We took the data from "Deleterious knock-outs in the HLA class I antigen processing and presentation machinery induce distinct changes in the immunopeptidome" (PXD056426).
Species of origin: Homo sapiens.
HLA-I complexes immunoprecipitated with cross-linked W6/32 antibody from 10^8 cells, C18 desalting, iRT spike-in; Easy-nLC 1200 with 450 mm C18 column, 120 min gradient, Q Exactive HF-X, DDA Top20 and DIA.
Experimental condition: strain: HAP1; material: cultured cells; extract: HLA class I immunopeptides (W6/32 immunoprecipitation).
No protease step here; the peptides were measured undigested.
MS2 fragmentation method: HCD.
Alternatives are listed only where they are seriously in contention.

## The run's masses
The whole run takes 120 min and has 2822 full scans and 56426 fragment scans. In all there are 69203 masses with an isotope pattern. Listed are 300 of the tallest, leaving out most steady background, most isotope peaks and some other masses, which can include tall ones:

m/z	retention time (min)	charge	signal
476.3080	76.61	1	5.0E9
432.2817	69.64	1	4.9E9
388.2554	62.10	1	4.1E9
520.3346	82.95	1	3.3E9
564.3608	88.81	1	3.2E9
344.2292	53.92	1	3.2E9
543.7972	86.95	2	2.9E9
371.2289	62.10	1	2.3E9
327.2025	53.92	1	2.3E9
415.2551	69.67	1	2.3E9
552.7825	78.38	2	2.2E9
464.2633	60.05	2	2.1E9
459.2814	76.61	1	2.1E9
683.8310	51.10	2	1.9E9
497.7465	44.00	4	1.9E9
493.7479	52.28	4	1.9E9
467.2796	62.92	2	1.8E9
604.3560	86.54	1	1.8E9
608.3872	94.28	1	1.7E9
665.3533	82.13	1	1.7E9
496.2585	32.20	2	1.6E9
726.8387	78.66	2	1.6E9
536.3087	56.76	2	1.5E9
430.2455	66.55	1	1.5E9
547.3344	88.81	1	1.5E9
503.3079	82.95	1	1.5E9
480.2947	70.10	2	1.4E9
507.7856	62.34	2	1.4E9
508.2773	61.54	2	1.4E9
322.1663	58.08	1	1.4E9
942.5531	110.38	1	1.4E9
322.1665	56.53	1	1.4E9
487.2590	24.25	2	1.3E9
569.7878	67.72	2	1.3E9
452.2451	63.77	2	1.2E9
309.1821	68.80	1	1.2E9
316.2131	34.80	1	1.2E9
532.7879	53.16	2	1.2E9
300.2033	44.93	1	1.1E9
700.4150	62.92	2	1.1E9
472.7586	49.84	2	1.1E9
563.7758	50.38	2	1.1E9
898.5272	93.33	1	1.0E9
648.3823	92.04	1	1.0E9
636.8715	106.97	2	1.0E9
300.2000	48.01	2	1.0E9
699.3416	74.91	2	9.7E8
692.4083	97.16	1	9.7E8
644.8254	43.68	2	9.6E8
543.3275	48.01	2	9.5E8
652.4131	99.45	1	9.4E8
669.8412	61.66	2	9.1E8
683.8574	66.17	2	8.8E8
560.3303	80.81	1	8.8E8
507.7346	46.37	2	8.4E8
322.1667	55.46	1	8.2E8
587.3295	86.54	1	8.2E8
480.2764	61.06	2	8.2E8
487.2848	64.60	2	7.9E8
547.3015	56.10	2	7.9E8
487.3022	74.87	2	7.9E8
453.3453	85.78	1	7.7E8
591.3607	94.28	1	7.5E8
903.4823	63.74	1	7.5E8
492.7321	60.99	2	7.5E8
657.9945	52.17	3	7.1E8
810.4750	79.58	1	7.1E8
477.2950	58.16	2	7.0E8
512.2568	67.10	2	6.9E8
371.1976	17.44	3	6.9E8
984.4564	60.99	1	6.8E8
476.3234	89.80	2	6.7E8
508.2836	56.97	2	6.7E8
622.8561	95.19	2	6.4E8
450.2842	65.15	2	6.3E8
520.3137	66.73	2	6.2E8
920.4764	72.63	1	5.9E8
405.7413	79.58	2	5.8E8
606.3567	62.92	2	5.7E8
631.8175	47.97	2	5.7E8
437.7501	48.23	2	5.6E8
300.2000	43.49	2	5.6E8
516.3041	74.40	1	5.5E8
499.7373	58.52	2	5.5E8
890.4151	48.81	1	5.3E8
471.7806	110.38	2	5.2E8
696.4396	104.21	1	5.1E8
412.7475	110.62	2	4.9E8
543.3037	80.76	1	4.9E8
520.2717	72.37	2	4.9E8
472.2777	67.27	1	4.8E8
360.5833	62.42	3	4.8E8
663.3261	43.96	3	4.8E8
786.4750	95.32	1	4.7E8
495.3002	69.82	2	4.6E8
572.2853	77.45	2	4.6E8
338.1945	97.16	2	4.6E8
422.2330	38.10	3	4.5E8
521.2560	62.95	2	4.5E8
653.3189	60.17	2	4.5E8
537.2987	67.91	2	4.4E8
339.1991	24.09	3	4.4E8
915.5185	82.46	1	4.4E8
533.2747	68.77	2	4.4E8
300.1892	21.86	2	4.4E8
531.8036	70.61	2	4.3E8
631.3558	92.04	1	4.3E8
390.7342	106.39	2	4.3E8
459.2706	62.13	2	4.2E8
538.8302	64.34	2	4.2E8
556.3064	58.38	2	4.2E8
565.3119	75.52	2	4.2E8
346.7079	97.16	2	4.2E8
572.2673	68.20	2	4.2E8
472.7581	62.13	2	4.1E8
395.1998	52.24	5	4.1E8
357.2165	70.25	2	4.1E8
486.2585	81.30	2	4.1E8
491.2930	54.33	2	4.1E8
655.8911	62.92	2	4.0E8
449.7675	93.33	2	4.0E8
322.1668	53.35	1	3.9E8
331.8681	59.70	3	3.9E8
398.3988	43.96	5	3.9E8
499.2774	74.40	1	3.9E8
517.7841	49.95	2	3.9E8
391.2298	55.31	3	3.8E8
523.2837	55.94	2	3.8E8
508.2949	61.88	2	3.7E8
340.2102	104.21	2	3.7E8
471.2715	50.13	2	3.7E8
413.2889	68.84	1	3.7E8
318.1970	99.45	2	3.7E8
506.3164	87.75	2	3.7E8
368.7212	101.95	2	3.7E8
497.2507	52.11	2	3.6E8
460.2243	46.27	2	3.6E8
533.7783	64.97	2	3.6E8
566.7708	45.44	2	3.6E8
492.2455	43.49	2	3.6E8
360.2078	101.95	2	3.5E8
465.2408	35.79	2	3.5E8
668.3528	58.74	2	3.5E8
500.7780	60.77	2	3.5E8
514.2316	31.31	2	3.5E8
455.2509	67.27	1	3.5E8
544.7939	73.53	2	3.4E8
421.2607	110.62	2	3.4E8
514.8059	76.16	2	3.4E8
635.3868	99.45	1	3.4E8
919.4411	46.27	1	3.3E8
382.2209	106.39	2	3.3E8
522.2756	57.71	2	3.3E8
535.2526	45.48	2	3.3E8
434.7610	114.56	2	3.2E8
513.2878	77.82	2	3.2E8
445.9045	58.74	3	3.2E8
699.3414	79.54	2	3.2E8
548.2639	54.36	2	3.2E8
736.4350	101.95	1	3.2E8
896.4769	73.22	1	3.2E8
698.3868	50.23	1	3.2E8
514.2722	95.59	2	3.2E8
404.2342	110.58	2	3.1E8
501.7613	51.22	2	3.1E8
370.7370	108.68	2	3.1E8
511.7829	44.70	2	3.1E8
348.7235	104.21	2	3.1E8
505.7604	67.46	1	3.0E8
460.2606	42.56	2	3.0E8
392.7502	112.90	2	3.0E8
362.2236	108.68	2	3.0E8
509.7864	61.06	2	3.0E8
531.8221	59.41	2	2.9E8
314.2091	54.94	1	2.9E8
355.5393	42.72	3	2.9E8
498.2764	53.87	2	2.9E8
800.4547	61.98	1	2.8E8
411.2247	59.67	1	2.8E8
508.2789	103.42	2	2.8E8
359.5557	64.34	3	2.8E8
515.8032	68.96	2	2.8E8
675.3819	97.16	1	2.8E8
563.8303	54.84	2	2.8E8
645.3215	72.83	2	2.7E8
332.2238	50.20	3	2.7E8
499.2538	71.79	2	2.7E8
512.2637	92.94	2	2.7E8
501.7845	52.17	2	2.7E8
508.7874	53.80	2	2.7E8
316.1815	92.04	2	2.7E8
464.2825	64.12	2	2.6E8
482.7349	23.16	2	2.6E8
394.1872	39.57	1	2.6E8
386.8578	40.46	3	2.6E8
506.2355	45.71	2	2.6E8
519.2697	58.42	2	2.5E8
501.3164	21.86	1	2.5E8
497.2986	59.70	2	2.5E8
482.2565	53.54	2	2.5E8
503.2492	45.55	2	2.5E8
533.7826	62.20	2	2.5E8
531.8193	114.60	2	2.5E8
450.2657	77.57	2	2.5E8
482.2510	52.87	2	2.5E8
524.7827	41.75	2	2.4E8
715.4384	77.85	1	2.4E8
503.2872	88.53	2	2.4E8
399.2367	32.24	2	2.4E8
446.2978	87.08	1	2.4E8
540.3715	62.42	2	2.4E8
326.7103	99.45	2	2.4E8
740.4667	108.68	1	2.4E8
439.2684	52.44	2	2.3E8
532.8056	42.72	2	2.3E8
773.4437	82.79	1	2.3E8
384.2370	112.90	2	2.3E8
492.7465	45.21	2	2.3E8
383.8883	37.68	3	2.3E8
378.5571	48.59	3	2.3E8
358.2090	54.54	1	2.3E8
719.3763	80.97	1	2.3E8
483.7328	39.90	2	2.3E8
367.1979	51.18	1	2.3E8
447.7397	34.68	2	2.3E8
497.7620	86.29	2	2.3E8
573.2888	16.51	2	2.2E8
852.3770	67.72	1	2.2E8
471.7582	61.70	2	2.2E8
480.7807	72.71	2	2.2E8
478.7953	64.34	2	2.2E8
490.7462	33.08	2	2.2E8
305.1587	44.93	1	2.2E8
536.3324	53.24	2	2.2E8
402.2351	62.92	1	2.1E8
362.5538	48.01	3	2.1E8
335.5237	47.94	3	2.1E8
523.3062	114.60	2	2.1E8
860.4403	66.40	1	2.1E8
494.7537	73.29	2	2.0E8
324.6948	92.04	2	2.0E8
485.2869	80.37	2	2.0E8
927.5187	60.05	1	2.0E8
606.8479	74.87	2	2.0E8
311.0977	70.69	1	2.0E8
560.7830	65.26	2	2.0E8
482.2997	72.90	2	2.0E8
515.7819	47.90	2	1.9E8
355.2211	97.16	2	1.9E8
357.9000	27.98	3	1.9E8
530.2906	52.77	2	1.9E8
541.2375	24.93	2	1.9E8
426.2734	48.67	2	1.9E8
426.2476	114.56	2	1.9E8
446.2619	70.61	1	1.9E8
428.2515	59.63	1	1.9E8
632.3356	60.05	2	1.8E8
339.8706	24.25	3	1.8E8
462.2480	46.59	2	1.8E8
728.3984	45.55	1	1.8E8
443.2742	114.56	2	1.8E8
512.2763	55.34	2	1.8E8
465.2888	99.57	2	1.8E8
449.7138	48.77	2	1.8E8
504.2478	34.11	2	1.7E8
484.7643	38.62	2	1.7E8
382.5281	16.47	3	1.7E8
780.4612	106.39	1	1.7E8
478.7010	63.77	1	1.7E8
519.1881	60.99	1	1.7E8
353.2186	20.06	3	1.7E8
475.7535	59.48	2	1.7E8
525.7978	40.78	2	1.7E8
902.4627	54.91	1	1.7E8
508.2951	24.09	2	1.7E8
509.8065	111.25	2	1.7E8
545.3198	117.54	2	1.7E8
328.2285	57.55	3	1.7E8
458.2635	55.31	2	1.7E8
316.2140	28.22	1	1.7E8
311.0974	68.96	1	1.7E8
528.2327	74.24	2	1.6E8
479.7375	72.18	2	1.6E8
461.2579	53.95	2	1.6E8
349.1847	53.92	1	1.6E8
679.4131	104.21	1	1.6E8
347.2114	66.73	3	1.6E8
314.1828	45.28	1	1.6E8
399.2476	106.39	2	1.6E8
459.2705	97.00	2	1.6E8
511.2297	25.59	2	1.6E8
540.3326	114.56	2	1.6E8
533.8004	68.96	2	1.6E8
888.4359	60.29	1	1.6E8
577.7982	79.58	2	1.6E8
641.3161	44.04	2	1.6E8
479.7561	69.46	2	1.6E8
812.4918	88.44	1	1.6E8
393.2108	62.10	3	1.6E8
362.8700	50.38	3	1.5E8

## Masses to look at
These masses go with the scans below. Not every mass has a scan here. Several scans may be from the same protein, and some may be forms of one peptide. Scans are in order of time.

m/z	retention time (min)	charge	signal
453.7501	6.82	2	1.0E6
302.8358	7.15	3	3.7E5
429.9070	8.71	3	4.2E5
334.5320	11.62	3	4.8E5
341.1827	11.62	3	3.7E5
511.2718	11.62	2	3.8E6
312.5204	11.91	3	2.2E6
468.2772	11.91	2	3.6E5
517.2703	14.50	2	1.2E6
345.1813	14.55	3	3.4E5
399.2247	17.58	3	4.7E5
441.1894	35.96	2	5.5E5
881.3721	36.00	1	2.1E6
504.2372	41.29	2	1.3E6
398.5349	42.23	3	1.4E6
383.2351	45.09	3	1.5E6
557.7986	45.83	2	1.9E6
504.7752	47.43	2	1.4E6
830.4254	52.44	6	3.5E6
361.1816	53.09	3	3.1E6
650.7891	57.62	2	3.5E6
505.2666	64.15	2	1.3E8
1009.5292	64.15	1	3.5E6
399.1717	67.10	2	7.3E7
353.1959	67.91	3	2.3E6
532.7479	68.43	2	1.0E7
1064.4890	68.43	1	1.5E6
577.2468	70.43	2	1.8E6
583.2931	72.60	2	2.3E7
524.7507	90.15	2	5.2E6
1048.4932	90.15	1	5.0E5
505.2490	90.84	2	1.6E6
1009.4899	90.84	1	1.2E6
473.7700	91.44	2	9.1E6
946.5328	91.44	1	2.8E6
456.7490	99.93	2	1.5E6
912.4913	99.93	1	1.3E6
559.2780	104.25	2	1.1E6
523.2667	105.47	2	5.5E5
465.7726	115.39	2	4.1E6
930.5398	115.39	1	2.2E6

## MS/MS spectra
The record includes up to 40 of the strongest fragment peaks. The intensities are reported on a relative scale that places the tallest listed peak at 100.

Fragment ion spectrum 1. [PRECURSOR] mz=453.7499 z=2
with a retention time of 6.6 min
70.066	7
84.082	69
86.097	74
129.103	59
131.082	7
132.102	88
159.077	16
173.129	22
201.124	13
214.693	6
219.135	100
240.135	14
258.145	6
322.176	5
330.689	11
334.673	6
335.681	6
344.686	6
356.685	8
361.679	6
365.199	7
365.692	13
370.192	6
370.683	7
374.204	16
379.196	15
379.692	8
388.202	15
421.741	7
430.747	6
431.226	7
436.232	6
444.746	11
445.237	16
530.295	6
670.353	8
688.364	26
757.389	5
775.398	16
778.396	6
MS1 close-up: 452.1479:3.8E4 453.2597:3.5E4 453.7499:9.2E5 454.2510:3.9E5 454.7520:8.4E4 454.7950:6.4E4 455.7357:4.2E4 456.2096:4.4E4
Ion assignments: 132.102: y1 | 219.135: y2 | 778.396: y8 | 258.145: b2 | 530.295: b5 | 688.364: b7 | 344.686: b7++ | 775.398: b8 | 388.202: b8++ | 201.124: y2-H2O | 240.135: b2-H2O | 670.353: b7-H2O | 335.681: b7-H2O++ | 757.389: b8-H2O | 379.196: b8-H2O++ | 379.692: b8-NH3++ | 444.746: parent-H2O++ | 445.237: parent-NH3++ | 131.082: internal SA-CO | 159.077: internal SA | 84.082: imm K-NH3 | 86.097: imm L/I
First choice: KEKGSSASL, 0.99

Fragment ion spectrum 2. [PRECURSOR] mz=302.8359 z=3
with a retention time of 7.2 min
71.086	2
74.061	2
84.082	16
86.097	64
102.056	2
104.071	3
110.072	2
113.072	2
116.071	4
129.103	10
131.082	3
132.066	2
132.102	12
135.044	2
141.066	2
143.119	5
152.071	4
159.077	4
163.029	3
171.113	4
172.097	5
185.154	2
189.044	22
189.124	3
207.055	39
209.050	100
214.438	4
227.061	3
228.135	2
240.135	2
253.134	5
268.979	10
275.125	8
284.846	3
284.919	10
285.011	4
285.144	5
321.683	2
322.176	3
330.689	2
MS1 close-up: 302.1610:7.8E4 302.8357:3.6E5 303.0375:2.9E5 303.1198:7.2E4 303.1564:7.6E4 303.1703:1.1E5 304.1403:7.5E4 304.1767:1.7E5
Ion assignments: 132.102: y1 | 129.103: b2++ | 84.082: imm K-NH3 | 86.097: imm L/I
First choice: KKSASDASI, 0.35; or KEKGSSASL, 0.25
Different peptides fit this precursor.

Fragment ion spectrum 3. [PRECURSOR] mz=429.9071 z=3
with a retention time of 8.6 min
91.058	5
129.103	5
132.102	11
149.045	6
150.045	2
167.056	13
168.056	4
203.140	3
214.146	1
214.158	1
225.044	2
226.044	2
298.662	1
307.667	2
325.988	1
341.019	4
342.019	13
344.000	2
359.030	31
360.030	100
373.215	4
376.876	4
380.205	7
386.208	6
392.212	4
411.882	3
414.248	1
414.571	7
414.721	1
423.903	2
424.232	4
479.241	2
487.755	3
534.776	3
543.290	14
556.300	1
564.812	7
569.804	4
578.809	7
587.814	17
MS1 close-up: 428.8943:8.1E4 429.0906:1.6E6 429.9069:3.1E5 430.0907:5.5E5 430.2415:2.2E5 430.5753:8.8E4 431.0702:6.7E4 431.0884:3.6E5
Ion assignments: 132.102: y1 | 203.140: y2 | 373.215: y6++ | 414.248: b3 | 543.290: b4 | 414.721: b6++ | 479.241: b7++ | 578.809: b9++ | 534.776: b8-NH3++ | 569.804: b9-H2O++ | 423.903: parent-H2O+++ | 424.232: parent-NH3+++
First choice: REKEEREKAL, 0.99

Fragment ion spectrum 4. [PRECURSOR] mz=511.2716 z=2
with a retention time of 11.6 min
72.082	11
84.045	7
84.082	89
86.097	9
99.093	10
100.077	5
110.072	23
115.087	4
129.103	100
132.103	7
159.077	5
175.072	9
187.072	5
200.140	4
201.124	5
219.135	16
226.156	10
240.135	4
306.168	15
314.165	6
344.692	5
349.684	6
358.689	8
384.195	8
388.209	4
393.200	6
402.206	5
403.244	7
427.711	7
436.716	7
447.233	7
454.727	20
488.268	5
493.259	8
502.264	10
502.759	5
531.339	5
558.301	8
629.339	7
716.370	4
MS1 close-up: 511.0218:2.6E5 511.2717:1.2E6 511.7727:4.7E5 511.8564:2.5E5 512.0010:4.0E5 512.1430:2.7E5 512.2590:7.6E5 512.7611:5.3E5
Ion assignments: 132.103: y1 | 219.135: y2 | 306.168: y3 | 393.200: y4 | 558.301: b5 | 629.339: b6 | 716.370: b7 | 358.689: b7++ | 402.206: b8++ | 201.124: y2-H2O | 349.684: b7-H2O++ | 436.716: b9-H2O++ | 502.264: parent-H2O++ | 502.759: parent-NH3++ | 84.045: imm E-H2O | 84.082: imm K-NH3 | 86.097: imm L/I
First choice: RESGKASSSL, 0.99

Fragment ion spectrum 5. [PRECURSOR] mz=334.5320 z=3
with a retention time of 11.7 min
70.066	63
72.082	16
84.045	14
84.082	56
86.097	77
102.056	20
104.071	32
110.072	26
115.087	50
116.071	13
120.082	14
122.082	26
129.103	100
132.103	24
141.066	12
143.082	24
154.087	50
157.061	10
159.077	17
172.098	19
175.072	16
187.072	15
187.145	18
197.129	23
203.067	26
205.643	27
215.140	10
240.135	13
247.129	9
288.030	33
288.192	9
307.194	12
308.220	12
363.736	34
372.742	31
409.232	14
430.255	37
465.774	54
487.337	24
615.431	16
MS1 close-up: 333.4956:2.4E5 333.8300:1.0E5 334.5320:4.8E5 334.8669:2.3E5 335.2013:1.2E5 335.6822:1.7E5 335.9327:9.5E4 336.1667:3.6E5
Ion assignments: 132.103: y1 | 487.337: y4 | 615.431: y5 | 308.220: y5++ | 372.742: y6++ | 430.255: y7++ | 465.774: y8++ | 143.082: b2 | 363.736: y6-H2O++ | 115.087: a2 | 84.045: imm E-H2O | 84.082: imm K-NH3 | 86.097: imm L/I | 102.056: imm E
First choice: AADEKARKL, 0.99

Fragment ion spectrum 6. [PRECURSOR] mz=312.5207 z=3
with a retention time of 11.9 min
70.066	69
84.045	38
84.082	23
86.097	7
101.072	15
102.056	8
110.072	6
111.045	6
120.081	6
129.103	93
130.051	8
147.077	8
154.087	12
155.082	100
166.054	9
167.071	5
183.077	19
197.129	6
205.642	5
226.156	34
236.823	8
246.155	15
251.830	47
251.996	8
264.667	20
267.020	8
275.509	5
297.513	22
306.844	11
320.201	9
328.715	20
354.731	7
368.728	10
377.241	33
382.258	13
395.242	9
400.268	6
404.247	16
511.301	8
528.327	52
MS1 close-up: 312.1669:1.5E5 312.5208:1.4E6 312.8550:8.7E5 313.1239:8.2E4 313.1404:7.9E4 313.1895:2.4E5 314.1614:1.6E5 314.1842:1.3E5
Ion assignments: 147.077: y1 | 528.327: y4 | 264.667: y4++ | 328.715: y5++ | 377.241: y6++ | 251.830: y6+++ | 275.509: y7+++ | 183.077: b2 | 395.242: b7++ | 130.051: y1-NH3 | 511.301: y4-NH3 | 320.201: y5-NH3++ | 368.728: y6-NH3++ | 404.247: y7-NH3++ | 84.045: a1 | 155.082: a2 | 306.844: parent-NH3+++ | 226.156: internal PK | 382.258: internal KPR | 70.066: imm P | 84.082: imm K-NH3 | 101.072: imm Q
First choice: (pyro)-QAPKPRKQ, 0.99

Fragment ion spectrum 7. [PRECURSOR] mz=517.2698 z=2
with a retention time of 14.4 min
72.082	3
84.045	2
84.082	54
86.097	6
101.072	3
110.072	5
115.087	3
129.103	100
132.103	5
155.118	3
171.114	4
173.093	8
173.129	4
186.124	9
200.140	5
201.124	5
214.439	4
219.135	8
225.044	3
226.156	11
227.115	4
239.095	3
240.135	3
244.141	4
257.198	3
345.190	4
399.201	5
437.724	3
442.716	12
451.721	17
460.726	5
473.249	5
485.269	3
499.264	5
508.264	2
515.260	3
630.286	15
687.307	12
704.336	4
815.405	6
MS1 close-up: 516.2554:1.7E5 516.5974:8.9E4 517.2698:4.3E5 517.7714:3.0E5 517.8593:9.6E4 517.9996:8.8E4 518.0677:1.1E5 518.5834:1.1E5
Ion assignments: 132.103: y1 | 219.135: y2 | 515.260: b5 | 630.286: b6 | 687.307: b7 | 815.405: b8 | 451.721: b9++ | 201.124: y2-H2O | 399.201: b8-H2O++ | 442.716: b9-H2O++ | 508.264: parent-H2O++ | 84.045: imm E-H2O | 84.082: imm K-NH3 | 86.097: imm L/I
First choice: RETAGDGKSI, 0.99

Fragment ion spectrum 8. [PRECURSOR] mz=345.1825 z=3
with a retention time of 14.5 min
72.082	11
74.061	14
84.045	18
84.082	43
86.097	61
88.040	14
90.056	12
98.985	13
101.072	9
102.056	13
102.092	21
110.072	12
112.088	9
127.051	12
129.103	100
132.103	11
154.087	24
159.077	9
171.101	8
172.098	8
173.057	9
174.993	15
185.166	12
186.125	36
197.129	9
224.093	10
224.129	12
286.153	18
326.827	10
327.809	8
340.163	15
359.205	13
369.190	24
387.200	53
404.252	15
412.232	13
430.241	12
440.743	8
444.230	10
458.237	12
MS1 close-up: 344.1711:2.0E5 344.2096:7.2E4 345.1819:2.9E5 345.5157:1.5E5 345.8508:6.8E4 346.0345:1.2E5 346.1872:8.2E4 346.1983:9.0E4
Ion assignments: 132.103: y1 | 404.252: y4 | 286.153: b2 | 387.200: b3 | 458.237: b4 | 369.190: b3-H2O | 359.205: a3 | 430.241: a4 | 74.061: imm T | 84.045: imm E-H2O | 84.082: imm K-NH3 | 86.097: imm L/I | 88.040: imm D | 102.056: imm E | 112.088: imm R-NH3
First choice: RETAGDGKSI, 0.99

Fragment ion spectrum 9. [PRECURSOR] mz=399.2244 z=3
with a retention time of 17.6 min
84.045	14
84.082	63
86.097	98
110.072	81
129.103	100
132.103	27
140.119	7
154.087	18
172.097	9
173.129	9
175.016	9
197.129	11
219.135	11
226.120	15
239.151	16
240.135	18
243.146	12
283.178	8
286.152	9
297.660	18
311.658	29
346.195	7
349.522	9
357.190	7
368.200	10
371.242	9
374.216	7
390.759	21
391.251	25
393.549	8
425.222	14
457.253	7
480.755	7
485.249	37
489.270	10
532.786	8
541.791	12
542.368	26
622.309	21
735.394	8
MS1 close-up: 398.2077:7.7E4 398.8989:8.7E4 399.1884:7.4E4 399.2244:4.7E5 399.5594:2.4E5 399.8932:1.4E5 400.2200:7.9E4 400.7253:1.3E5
Ion assignments: 132.103: y1 | 219.135: y2 | 286.152: b2 | 357.190: b3 | 485.249: b4 | 622.309: b5 | 311.658: b5++ | 735.394: b6 | 368.200: b6++ | 425.222: b7++ | 489.270: b8++ | 532.786: b9++ | 480.755: b8-NH3++ | 457.253: a4 | 393.549: parent-NH3+++ | 243.146: internal NK | 84.045: imm E-H2O | 84.082: imm K-NH3 | 86.097: imm L/I | 110.072: imm H
First choice: REAQHINKSL, 0.99

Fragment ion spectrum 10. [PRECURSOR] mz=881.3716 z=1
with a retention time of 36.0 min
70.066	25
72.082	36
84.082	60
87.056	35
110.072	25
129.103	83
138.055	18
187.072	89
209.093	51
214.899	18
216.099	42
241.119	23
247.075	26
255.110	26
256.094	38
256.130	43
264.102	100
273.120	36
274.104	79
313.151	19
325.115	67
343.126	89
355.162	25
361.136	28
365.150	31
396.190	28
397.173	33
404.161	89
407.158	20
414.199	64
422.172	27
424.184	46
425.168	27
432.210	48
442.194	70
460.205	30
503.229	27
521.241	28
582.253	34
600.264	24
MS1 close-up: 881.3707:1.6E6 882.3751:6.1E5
Ion assignments: 264.102: y2 | 365.150: y3 | 422.172: y4 | 521.241: y5 | 187.072: b2 | 274.104: b3 | 361.136: b4 | 460.205: b5 | 404.161: y4-H2O | 503.229: y5-H2O | 343.126: b4-H2O | 442.194: b5-H2O | 600.264: b7-H2O | 432.210: a5 | 216.099: internal TN | 255.110: internal GTN-H2O | 273.120: internal GTN | 72.082: imm V | 87.056: imm N
First choice: GESSVGTNM, 0.99

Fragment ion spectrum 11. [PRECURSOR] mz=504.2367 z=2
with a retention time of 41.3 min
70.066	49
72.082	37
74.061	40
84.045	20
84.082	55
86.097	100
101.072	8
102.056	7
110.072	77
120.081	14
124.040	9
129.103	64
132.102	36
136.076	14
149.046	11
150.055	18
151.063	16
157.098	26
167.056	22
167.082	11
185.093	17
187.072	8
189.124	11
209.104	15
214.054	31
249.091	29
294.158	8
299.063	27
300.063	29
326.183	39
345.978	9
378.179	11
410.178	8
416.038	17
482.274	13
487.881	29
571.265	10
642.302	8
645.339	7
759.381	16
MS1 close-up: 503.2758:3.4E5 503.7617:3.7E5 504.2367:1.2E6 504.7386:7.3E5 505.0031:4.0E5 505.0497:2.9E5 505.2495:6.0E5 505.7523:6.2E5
Ion assignments: 189.124: y2 | 326.183: y3 | 482.274: y5 | 645.339: y6 | 759.381: y7 | 249.091: b2 | 410.178: b7++ | 185.093: b2-CH4SO | 74.061: a1 | 294.158: internal GVH | 72.082: imm V | 110.072: imm H | 136.076: imm Y
First choice: TM(ox)NYGVHAV, 0.99

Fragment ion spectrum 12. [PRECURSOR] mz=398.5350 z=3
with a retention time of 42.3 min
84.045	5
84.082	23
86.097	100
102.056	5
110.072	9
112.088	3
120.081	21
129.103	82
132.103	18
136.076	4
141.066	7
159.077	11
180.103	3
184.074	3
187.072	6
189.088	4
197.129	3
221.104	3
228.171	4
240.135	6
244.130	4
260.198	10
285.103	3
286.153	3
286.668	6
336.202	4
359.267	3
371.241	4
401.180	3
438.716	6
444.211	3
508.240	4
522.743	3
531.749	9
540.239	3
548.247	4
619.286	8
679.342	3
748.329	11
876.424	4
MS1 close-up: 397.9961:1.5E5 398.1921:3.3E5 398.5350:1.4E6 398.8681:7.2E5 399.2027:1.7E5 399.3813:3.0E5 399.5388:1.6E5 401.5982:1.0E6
Ion assignments: 132.103: y1 | 679.342: y5 | 187.072: b2 | 444.211: b4 | 531.749: b9++ | 522.743: b9-H2O++ | 159.077: a2 | 286.153: internal RE | 401.180: internal RED | 548.247: internal FRED | 84.045: imm E-H2O | 84.082: imm K-NH3 | 86.097: imm L/I | 102.056: imm E | 112.088: imm R-NH3 | 120.081: imm F
First choice: GEKEAFREDL, 0.90

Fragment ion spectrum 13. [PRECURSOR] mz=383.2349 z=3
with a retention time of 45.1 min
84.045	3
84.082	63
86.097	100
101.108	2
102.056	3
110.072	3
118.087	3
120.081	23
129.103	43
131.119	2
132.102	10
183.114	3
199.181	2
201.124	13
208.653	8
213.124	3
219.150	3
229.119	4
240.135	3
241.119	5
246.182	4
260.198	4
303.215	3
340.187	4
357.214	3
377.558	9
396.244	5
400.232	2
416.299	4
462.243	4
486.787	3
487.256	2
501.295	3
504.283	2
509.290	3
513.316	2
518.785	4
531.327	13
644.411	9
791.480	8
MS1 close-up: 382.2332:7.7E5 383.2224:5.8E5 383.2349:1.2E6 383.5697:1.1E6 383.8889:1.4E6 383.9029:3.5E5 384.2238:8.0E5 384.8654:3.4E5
Ion assignments: 132.102: y1 | 260.198: y2 | 416.299: y3 | 208.653: y3++ | 531.327: y4 | 644.411: y5 | 791.480: y6 | 396.244: y6++ | 357.214: b3 | 504.283: b4 | 513.316: y4-H2O | 501.295: y8-H2O++ | 240.135: b2-H2O | 241.119: b2-NH3 | 340.187: b3-NH3 | 487.256: b4-NH3 | 101.108: a1 | 377.558: parent-NH3+++ | 201.124: internal EV-CO | 229.119: internal EV | 400.232: internal DRK | 84.045: imm E-H2O | 84.082: imm K-NH3 | 86.097: imm L/I | 102.056: imm E | 120.081: imm F
First choice: KEVFLDRKL, 0.99

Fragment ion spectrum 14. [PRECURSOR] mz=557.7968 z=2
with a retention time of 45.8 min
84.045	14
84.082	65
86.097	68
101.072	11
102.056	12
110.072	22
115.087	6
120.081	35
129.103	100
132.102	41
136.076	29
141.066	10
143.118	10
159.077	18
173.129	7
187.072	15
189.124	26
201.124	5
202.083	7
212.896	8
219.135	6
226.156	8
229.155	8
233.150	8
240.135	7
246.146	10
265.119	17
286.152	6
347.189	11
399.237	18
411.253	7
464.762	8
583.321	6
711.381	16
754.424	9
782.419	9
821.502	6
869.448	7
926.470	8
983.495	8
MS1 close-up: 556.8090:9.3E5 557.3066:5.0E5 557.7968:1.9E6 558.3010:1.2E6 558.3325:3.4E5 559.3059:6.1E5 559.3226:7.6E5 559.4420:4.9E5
Ion assignments: 132.102: y1 | 189.124: y2 | 246.146: y3 | 286.152: b2 | 399.237: b3 | 583.321: b5 | 711.381: b6 | 782.419: b7 | 869.448: b8 | 926.470: b9 | 983.495: b10 | 347.189: b6-H2O++ | 754.424: a7 | 202.083: internal SGG | 84.045: imm E-H2O | 86.097: imm L/I | 101.072: imm Q | 102.056: imm E
First choice: RELPSQASGGL, 0.99

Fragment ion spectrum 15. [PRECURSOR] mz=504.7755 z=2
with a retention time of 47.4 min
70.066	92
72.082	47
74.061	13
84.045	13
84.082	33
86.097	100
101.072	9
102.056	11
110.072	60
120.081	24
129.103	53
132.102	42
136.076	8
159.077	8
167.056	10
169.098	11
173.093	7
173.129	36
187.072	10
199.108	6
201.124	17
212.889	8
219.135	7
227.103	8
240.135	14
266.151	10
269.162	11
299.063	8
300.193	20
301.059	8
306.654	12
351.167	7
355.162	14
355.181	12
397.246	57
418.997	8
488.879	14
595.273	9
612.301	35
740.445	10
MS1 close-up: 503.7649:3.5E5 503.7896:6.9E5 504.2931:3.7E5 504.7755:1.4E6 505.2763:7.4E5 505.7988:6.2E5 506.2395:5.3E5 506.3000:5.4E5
Ion assignments: 132.102: y1 | 300.193: y3 | 397.246: y4 | 612.301: b5 | 306.654: b5++ | 355.181: b6++ | 240.135: b2-H2O | 595.273: b5-NH3 | 169.098: internal PA | 199.108: internal EP-CO | 227.103: internal EP | 266.151: internal PPA | 355.162: internal PEQ | 70.066: imm P | 84.045: imm E-H2O | 84.082: imm K-NH3 | 86.097: imm L/I | 101.072: imm Q | 102.056: imm E
First choice: KEPEQPPAL, 0.90

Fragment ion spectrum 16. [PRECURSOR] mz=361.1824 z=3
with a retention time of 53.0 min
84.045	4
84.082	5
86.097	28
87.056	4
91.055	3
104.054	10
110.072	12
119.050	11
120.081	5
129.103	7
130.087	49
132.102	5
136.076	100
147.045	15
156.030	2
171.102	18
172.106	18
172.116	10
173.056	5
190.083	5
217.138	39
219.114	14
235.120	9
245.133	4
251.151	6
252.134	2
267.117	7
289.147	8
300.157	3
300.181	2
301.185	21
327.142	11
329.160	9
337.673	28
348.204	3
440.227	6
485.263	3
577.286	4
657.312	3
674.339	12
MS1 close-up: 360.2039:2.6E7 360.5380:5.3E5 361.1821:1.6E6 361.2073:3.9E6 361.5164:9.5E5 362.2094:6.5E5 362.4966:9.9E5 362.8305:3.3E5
Ion assignments: 190.083: y2 | 327.142: y3 | 440.227: y4 | 577.286: y5 | 289.147: y5++ | 674.339: y6 | 337.673: y6++ | 173.056: y2-NH3 | 657.312: y6-NH3 | 329.160: y6-NH3++ | 267.117: a2 | 217.138: internal ML-CO | 235.120: internal PH | 245.133: internal ML | 251.151: internal HL | 348.204: internal LPH | 485.263: internal PHLH | 86.097: imm L/I | 87.056: imm N | 104.054: imm M | 110.072: imm H | 136.076: imm Y
First choice: YMLPHLHNG, 0.99

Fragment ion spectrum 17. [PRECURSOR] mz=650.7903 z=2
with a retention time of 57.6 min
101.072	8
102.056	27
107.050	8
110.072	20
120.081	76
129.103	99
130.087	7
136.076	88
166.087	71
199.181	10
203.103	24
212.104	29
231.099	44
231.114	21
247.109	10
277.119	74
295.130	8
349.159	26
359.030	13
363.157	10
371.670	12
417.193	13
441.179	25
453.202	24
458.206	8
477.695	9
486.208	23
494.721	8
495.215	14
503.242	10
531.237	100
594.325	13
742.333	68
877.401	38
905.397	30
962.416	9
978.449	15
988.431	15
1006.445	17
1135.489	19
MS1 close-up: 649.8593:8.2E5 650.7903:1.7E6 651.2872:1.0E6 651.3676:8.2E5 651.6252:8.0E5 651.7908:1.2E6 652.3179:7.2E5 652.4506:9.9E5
Ion assignments: 166.087: y1 | 295.130: y2 | 417.193: b3 | 531.237: b4 | 742.333: b6 | 371.670: b6++ | 905.397: b7 | 453.202: b7++ | 1006.445: b8 | 1135.489: b9 | 277.119: y2-H2O | 363.157: b6-NH3++ | 988.431: b8-H2O | 494.721: b8-H2O++ | 495.215: b8-NH3++ | 503.242: a4 | 877.401: a7 | 978.449: a8 | 203.103: internal TE-CO | 212.104: internal NP | 231.099: internal TE | 102.056: imm E | 120.081: imm F | 136.076: imm Y
First choice: REMNPNYTEF, 0.99

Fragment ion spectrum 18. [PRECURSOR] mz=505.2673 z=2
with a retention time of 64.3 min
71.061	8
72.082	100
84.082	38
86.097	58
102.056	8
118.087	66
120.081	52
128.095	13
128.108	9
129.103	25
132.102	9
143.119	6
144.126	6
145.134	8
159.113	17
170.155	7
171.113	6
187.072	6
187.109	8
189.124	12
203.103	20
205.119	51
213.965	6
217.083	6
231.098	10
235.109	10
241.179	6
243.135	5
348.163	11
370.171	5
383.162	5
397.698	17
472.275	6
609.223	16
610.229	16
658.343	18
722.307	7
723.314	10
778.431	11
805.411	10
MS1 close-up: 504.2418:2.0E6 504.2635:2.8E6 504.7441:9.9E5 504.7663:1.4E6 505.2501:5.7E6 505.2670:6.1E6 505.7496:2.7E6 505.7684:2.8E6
Ion assignments: 118.087: y1 | 205.119: y2 | 472.275: b4 | 658.343: b6 | 805.411: b7 | 187.109: y2-H2O | 187.072: internal EG | 235.109: internal FS | 243.135: internal LE | 72.082: imm V | 84.082: imm K-NH3 | 86.097: imm L/I | 102.056: imm E | 120.081: imm F
First choice: KTLEGEFSV, 0.99

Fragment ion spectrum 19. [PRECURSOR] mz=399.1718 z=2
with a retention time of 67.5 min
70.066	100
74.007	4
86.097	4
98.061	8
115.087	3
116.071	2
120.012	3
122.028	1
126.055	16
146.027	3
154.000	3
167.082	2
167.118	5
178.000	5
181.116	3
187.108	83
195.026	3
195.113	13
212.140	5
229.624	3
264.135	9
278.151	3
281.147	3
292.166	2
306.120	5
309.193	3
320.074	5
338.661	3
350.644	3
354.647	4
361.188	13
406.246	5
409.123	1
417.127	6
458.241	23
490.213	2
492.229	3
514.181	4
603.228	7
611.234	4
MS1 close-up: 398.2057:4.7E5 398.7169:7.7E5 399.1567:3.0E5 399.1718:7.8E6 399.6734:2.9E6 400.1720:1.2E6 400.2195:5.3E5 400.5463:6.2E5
Ion assignments: none made
First choice: unknown

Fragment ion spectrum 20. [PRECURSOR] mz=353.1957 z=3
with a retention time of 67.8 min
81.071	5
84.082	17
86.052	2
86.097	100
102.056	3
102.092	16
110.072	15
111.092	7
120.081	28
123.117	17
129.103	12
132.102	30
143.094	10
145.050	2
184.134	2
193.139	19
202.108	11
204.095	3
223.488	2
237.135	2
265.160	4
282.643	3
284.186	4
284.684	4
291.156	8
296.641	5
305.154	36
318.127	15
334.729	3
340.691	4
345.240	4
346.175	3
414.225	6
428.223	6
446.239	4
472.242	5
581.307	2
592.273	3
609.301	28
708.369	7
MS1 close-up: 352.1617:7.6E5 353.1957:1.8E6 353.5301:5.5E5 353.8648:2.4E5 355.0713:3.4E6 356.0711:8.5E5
Ion assignments: 132.102: y1 | 472.242: b4 | 609.301: b5 | 305.154: b5++ | 708.369: b6 | 428.223: b7++ | 592.273: b5-NH3 | 296.641: b5-NH3++ | 346.175: b6-NH3++ | 581.307: a5 | 237.135: internal VH | 84.082: imm K-NH3 | 86.097: imm L/I | 102.056: imm E | 110.072: imm H | 120.081: imm F
First choice: KEDVHVFAL, 0.99

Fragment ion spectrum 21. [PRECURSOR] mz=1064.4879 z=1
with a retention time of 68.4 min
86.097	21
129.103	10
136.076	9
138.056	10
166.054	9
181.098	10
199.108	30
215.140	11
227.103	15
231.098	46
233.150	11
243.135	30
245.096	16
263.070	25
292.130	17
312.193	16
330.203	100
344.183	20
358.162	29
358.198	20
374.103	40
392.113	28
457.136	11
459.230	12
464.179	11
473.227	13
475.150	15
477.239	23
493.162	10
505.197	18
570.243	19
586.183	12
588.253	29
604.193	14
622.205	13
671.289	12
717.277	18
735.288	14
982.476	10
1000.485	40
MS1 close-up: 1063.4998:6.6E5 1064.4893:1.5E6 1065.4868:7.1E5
Ion assignments: 233.150: y2 | 330.203: y3 | 477.239: y4 | 231.098: b2 | 344.183: b3 | 473.227: b4 | 588.253: b5 | 735.288: b6 | 215.140: y2-H2O | 312.193: y3-H2O | 459.230: y4-H2O | 570.243: b5-H2O | 671.289: b6-CH4SO | 717.277: b6-H2O | 1000.485: parent-CH4SO | 358.162: internal IED | 374.103: internal EDM(ox)-H2O | 392.113: internal EDM(ox) | 505.197: internal IEDM(ox) | 86.097: imm L/I
First choice: TEIEDM(ox)PTL, 0.99

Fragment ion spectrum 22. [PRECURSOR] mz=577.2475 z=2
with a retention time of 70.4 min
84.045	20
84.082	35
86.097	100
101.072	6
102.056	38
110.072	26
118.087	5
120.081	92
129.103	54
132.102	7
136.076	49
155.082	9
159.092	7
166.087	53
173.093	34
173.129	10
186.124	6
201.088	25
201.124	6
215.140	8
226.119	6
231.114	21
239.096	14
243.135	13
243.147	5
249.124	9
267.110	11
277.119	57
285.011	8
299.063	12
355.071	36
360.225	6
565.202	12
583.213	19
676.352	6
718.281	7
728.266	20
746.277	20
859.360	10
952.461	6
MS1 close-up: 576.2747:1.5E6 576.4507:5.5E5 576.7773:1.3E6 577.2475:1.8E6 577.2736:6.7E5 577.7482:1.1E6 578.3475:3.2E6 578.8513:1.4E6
Ion assignments: 166.087: y1 | 267.110: b2 | 583.213: b5 | 746.277: b6 | 859.360: b7 | 277.119: y2-H2O | 565.202: b5-H2O | 728.266: b6-H2O | 718.281: a6 | 215.140: internal IE-CO | 243.135: internal IE | 84.045: imm E-H2O | 86.097: imm L/I | 102.056: imm E | 110.072: imm H | 120.081: imm F | 136.076: imm Y
First choice: HEDNSYIEF, 0.99

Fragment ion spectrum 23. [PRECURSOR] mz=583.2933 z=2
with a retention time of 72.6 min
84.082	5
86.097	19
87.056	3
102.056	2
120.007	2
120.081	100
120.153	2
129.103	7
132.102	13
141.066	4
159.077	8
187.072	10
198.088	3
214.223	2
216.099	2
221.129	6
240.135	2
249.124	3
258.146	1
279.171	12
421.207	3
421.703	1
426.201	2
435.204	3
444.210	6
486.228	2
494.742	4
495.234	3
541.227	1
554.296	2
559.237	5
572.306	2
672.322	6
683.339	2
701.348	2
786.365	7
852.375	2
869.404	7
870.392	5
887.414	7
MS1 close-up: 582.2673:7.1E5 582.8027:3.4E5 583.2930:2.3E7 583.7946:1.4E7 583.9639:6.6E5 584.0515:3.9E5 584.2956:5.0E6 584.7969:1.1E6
Ion assignments: 132.102: y1 | 279.171: y2 | 187.072: b2 | 444.210: b4 | 559.237: b5 | 672.322: b6 | 786.365: b7 | 887.414: b8 | 426.201: b4-H2O | 541.227: b5-H2O | 869.404: b8-H2O | 870.392: b8-NH3 | 435.204: b8-H2O++ | 159.077: a2 | 198.088: internal NT-H2O | 216.099: internal NT | 221.129: internal TF-CO | 240.135: internal EK-H2O | 249.124: internal TF | 258.146: internal EK | 84.082: imm K-NH3 | 86.097: imm L/I | 87.056: imm N | 102.056: imm E | 120.081: imm F
First choice: GEEKDINTFL, 0.99

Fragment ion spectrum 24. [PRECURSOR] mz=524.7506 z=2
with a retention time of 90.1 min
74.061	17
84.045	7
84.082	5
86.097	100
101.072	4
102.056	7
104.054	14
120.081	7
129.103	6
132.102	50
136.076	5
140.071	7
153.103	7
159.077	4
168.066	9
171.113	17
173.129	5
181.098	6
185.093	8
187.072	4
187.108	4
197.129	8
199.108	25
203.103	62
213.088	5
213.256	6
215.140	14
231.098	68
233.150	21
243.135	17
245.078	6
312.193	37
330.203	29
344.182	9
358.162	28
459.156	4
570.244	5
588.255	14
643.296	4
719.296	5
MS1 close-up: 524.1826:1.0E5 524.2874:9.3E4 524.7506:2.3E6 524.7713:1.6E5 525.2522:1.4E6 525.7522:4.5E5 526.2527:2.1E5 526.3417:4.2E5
Relative to scan 21, this peptide measures about 15.99 Da lighter. Shared peaks include scan 21's b2, b3, b5, y2 and y3. Moved by the same mass: that scan's b6 to 719.296.
Ion assignments: 132.102: y1 | 233.150: y2 | 330.203: y3 | 231.098: b2 | 344.182: b3 | 588.255: b5 | 719.296: b6 | 215.140: y2-H2O | 312.193: y3-H2O | 213.088: b2-H2O | 570.244: b5-H2O | 74.061: a1 | 203.103: a2 | 171.113: internal PT-CO | 181.098: internal PT-H2O | 199.108: internal PT | 243.135: internal EI | 245.078: internal ED | 358.162: internal IED | 84.045: imm E-H2O | 86.097: imm L/I | 102.056: imm E | 104.054: imm M
First choice: TEIEDMPTL, 0.99

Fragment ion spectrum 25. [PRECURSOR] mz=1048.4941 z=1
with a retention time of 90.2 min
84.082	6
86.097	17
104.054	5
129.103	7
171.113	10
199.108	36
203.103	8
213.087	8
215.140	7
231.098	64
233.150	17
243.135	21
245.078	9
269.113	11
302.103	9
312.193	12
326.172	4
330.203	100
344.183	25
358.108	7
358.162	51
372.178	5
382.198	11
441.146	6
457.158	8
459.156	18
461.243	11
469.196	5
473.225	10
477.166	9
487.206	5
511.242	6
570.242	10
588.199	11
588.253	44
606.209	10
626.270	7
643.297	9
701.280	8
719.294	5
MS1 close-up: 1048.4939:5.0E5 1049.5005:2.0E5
Same neutral mass as scan 24, in a different charge state and at about the same time. The peaks in common include scan 24's b2, b3, b5, b6, y2 and y3.
Ion assignments: 233.150: y2 | 330.203: y3 | 461.243: y4 | 231.098: b2 | 344.183: b3 | 473.225: b4 | 588.253: b5 | 719.294: b6 | 215.140: y2-H2O | 312.193: y3-H2O | 570.242: b5-H2O | 701.280: b6-H2O | 203.103: a2 | 171.113: internal PT-CO | 199.108: internal PT | 243.135: internal EI | 245.078: internal ED | 358.162: internal IED | 372.178: internal EIE | 487.206: internal EIED | 86.097: imm L/I | 104.054: imm M
First choice: TEIEDMPTL, 0.99

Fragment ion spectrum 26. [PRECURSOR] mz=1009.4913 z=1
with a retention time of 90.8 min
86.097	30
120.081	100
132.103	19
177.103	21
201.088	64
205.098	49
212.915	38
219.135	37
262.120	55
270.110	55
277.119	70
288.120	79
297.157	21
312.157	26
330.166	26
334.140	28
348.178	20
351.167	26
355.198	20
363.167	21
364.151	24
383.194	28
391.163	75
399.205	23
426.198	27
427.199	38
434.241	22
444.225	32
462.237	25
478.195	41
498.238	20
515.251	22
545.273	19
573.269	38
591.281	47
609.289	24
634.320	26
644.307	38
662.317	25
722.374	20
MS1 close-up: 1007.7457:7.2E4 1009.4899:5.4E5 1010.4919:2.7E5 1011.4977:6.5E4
Ion assignments: 132.103: y1 | 219.135: y2 | 348.178: y3 | 609.289: y6 | 722.374: y7 | 201.088: b2 | 288.120: b3 | 515.251: b6 | 662.317: b7 | 330.166: y3-H2O | 591.281: y6-H2O | 644.307: b7-H2O | 634.320: a7 | 262.120: internal GGF | 334.140: internal GFE | 364.151: internal FES | 391.163: internal GGFE | 86.097: imm L/I | 120.081: imm F
First choice: AESLGGFESL, 0.99

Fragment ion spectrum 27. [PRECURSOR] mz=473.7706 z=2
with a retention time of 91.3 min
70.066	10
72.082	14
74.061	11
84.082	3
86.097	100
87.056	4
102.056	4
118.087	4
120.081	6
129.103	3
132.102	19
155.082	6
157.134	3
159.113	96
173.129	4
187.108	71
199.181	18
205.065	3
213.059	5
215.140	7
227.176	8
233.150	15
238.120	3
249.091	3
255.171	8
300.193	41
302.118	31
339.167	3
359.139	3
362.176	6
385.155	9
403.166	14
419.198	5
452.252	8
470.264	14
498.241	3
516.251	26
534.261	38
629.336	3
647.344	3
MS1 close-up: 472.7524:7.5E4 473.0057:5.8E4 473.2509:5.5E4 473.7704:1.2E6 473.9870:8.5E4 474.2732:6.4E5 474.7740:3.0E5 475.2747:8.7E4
Ion assignments: 132.102: y1 | 233.150: y2 | 534.261: y5 | 647.344: y6 | 187.108: b2 | 300.193: b3 | 215.140: y2-H2O | 362.176: y3-H2O | 419.198: y4-H2O | 470.264: y5-CH4SO | 516.251: y5-H2O | 629.336: y6-H2O | 159.113: a2 | 155.082: internal PG | 199.181: internal II-CO | 205.065: internal GM(ox) | 227.176: internal II | 249.091: internal M(ox)T | 302.118: internal PGM(ox) | 403.166: internal PGM(ox)T | 70.066: imm P | 72.082: imm V | 74.061: imm T | 86.097: imm L/I
First choice: SVIIPGM(ox)TL, 0.99

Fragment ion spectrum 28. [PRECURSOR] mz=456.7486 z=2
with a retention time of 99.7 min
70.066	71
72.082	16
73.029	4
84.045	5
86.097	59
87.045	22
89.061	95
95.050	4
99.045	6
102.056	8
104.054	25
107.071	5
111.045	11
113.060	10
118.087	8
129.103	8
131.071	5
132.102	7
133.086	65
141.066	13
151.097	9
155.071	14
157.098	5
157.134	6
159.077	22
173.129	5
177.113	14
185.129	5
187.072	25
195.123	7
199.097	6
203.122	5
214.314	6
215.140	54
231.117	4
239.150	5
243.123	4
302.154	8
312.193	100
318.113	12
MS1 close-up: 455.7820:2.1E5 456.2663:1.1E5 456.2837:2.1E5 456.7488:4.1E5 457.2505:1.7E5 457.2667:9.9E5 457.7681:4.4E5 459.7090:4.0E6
Ion assignments: 118.087: y1 | 215.140: y2 | 312.193: y3 | 187.072: b2 | 318.113: b3 | 159.077: a2 | 157.134: internal AL-CO | 185.129: internal AL | 203.122: internal MV-CO | 231.117: internal MV | 302.154: internal MVA | 70.066: imm P | 72.082: imm V | 84.045: imm E-H2O | 86.097: imm L/I | 102.056: imm E | 104.054: imm M
First choice: GEMVALPPV, 0.98

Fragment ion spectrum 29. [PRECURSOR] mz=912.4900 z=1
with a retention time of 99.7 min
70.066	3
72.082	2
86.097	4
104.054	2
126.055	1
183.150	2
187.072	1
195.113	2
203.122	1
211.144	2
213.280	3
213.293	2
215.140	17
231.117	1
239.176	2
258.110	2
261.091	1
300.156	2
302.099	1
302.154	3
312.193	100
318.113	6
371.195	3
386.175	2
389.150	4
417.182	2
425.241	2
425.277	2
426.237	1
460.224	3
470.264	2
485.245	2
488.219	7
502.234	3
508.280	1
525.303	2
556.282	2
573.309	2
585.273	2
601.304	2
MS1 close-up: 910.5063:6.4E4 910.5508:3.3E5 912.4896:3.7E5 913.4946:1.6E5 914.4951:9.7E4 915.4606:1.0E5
The same neutral mass as scan 28, at another charge and at about the same time. The peaks in common include scan 28's b2, b3, y2 and y3.
Ion assignments: 215.140: y2 | 312.193: y3 | 425.277: y4 | 187.072: b2 | 318.113: b3 | 417.182: b4 | 488.219: b5 | 601.304: b6 | 460.224: a5 | 573.309: a6 | 183.150: internal LP-CO | 195.113: internal PP | 203.122: internal MV-CO | 211.144: internal LP | 231.117: internal MV | 261.091: internal EM | 302.154: internal MVA | 70.066: imm P | 72.082: imm V | 86.097: imm L/I | 104.054: imm M
First choice: GEMVALPPV, 0.99

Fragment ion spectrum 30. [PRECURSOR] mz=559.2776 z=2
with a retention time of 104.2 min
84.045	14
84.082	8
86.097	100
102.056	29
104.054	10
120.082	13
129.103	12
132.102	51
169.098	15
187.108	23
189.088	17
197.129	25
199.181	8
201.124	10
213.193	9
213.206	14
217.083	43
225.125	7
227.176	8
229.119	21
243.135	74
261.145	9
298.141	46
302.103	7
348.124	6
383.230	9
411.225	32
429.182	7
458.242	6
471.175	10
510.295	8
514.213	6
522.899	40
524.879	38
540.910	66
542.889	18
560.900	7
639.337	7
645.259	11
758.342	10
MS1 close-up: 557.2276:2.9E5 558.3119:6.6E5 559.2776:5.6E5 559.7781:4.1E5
Ion assignments: 132.102: y1 | 261.145: y2 | 217.083: b2 | 348.124: b3 | 645.259: b6 | 758.342: b7 | 243.135: y2-H2O | 189.088: a2 | 298.141: internal PAE | 411.225: internal PAEI | 429.182: internal EMPA | 510.295: internal PAEIV | 639.337: internal PAEIVE | 84.045: imm E-H2O | 86.097: imm L/I | 102.056: imm E | 104.054: imm M
First choice: SEMPAEIVEL, 0.99

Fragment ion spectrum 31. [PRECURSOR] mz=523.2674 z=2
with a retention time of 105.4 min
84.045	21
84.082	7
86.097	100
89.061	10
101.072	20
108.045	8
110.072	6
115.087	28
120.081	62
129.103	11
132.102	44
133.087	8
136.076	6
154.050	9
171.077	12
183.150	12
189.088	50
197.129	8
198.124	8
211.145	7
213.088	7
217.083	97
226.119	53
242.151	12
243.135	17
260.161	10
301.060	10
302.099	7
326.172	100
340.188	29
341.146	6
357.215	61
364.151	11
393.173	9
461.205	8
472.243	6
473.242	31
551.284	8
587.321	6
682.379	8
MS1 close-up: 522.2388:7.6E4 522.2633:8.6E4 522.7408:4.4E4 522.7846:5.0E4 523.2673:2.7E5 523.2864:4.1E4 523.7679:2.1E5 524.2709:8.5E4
Ion assignments: 132.102: y1 | 260.161: y2 | 357.215: y3 | 472.243: y4 | 682.379: y6 | 217.083: b2 | 364.151: b3 | 461.205: b4 | 242.151: y2-H2O | 243.135: y2-NH3 | 340.188: y3-NH3 | 189.088: a2 | 183.150: internal PL-CO | 198.124: internal PQ-CO | 211.145: internal PL | 213.088: internal DP | 226.119: internal PQ | 326.172: internal PLD | 341.146: internal DPQ | 473.242: internal FPLD | 551.284: internal PLDPQ | 84.045: imm E-H2O | 86.097: imm L/I | 101.072: imm Q | 120.081: imm F
First choice: SEFPLDPQL, 0.99

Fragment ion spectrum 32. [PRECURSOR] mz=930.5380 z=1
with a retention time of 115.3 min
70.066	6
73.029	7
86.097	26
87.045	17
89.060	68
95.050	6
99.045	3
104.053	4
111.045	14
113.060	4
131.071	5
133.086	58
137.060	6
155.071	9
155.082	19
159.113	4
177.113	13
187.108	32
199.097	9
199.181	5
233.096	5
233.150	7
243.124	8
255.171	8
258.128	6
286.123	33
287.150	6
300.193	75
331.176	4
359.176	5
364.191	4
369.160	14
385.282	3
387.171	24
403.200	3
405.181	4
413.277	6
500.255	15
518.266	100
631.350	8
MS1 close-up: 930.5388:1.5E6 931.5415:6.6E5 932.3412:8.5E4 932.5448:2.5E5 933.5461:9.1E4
Against scan 27, the neutral mass is about 16.00 Da lighter. Recurring here: that scan's b2, b3 and y2. Moved by the same mass: scan 27's y5 to 518.266, y6 to 631.350.
Ion assignments: 233.150: y2 | 364.191: y3 | 518.266: y5 | 631.350: y6 | 187.108: b2 | 300.193: b3 | 413.277: b4 | 403.200: y4-H2O | 500.255: y5-H2O | 159.113: a2 | 385.282: a4 | 155.082: internal PG | 233.096: internal MT | 286.123: internal PGM | 387.171: internal PGMT | 70.066: imm P | 86.097: imm L/I | 104.053: imm M
First choice: SVIIPGMTL, 0.99

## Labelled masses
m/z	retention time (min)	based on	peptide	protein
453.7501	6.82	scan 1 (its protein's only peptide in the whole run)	KEKGSSASL	SLC25A3 (rests on one peptide)
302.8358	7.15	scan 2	KKSASDASI (only a guess)	-
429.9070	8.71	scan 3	REKEEREKAL	BRD4
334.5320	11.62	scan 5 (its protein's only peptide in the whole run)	AADEKARKL	NEK11 (rests on one peptide)
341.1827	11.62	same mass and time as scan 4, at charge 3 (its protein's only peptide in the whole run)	RESGKASSSL	PRKCI (rests on one peptide)
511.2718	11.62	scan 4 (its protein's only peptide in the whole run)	RESGKASSSL	PRKCI (rests on one peptide)
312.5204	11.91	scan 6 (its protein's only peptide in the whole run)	(pyro)-QAPKPRKQ	DCD, a contaminant (rests on one peptide)
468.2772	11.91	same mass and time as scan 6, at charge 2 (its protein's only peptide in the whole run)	(pyro)-QAPKPRKQ	DCD, a contaminant (rests on one peptide)
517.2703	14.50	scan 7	RETAGDGKSI	MKI67
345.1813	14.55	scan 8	RETAGDGKSI	MKI67
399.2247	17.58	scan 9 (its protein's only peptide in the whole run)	REAQHINKSL	KIFC3 (rests on one peptide)
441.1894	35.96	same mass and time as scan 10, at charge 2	GESSVGTNM	RRP15
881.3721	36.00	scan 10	GESSVGTNM	RRP15
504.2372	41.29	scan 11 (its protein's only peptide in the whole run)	TM(ox)NYGVHAV	ELOVL6 (rests on one peptide)
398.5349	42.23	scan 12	GEKEAFREDL	PARP2
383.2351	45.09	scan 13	KEVFLDRKL	USP33
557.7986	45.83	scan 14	RELPSQASGGL	UBN1
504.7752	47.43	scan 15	KEPEQPPAL	LPCAT1
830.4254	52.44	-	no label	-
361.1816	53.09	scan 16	YMLPHLHNG	TXNL4A
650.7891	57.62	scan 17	REMNPNYTEF	GSK3B (or a close relative)
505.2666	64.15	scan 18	KTLEGEFSV	YY1 (or a close relative)
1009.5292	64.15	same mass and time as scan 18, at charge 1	KTLEGEFSV	YY1 (or a close relative)
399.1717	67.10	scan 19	no label	-
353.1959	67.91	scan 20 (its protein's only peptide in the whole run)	KEDVHVFAL	PRIMPOL (rests on one peptide)
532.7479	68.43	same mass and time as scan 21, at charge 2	TEIEDM(ox)PTL	RNF168
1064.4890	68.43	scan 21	TEIEDM(ox)PTL	RNF168
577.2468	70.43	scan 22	HEDNSYIEF	MYO9A
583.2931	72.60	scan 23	GEEKDINTFL	MKI67
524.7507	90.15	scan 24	TEIEDMPTL	RNF168
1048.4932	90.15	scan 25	TEIEDMPTL	RNF168
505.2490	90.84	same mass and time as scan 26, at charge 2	AESLGGFESL	CTH
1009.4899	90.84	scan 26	AESLGGFESL	CTH
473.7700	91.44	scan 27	SVIIPGM(ox)TL	TULP3
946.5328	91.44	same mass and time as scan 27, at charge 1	SVIIPGM(ox)TL	TULP3
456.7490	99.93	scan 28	GEMVALPPV	KBTBD2
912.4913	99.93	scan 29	GEMVALPPV	KBTBD2
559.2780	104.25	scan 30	SEMPAEIVEL	YY1
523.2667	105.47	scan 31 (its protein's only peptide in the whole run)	SEFPLDPQL	DHX32 (rests on one peptide)
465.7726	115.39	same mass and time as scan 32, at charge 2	SVIIPGMTL	TULP3
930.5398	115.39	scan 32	SVIIPGMTL	TULP3

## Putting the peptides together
- Scans 7, 8 and 23: 2 peptides of Proliferation marker protein Ki-67 (MKI67, P46013). These scans cover residues 1790-1799 and 2030-2039 of its 3256 residues.
- Scans 18 and 30: 2 peptides of Transcriptional repressor protein YY1 (YY1, P25490). These scans cover residues 14-23 and 213-221 of its 414 residues. 1 of the peptides could also come from a close relative.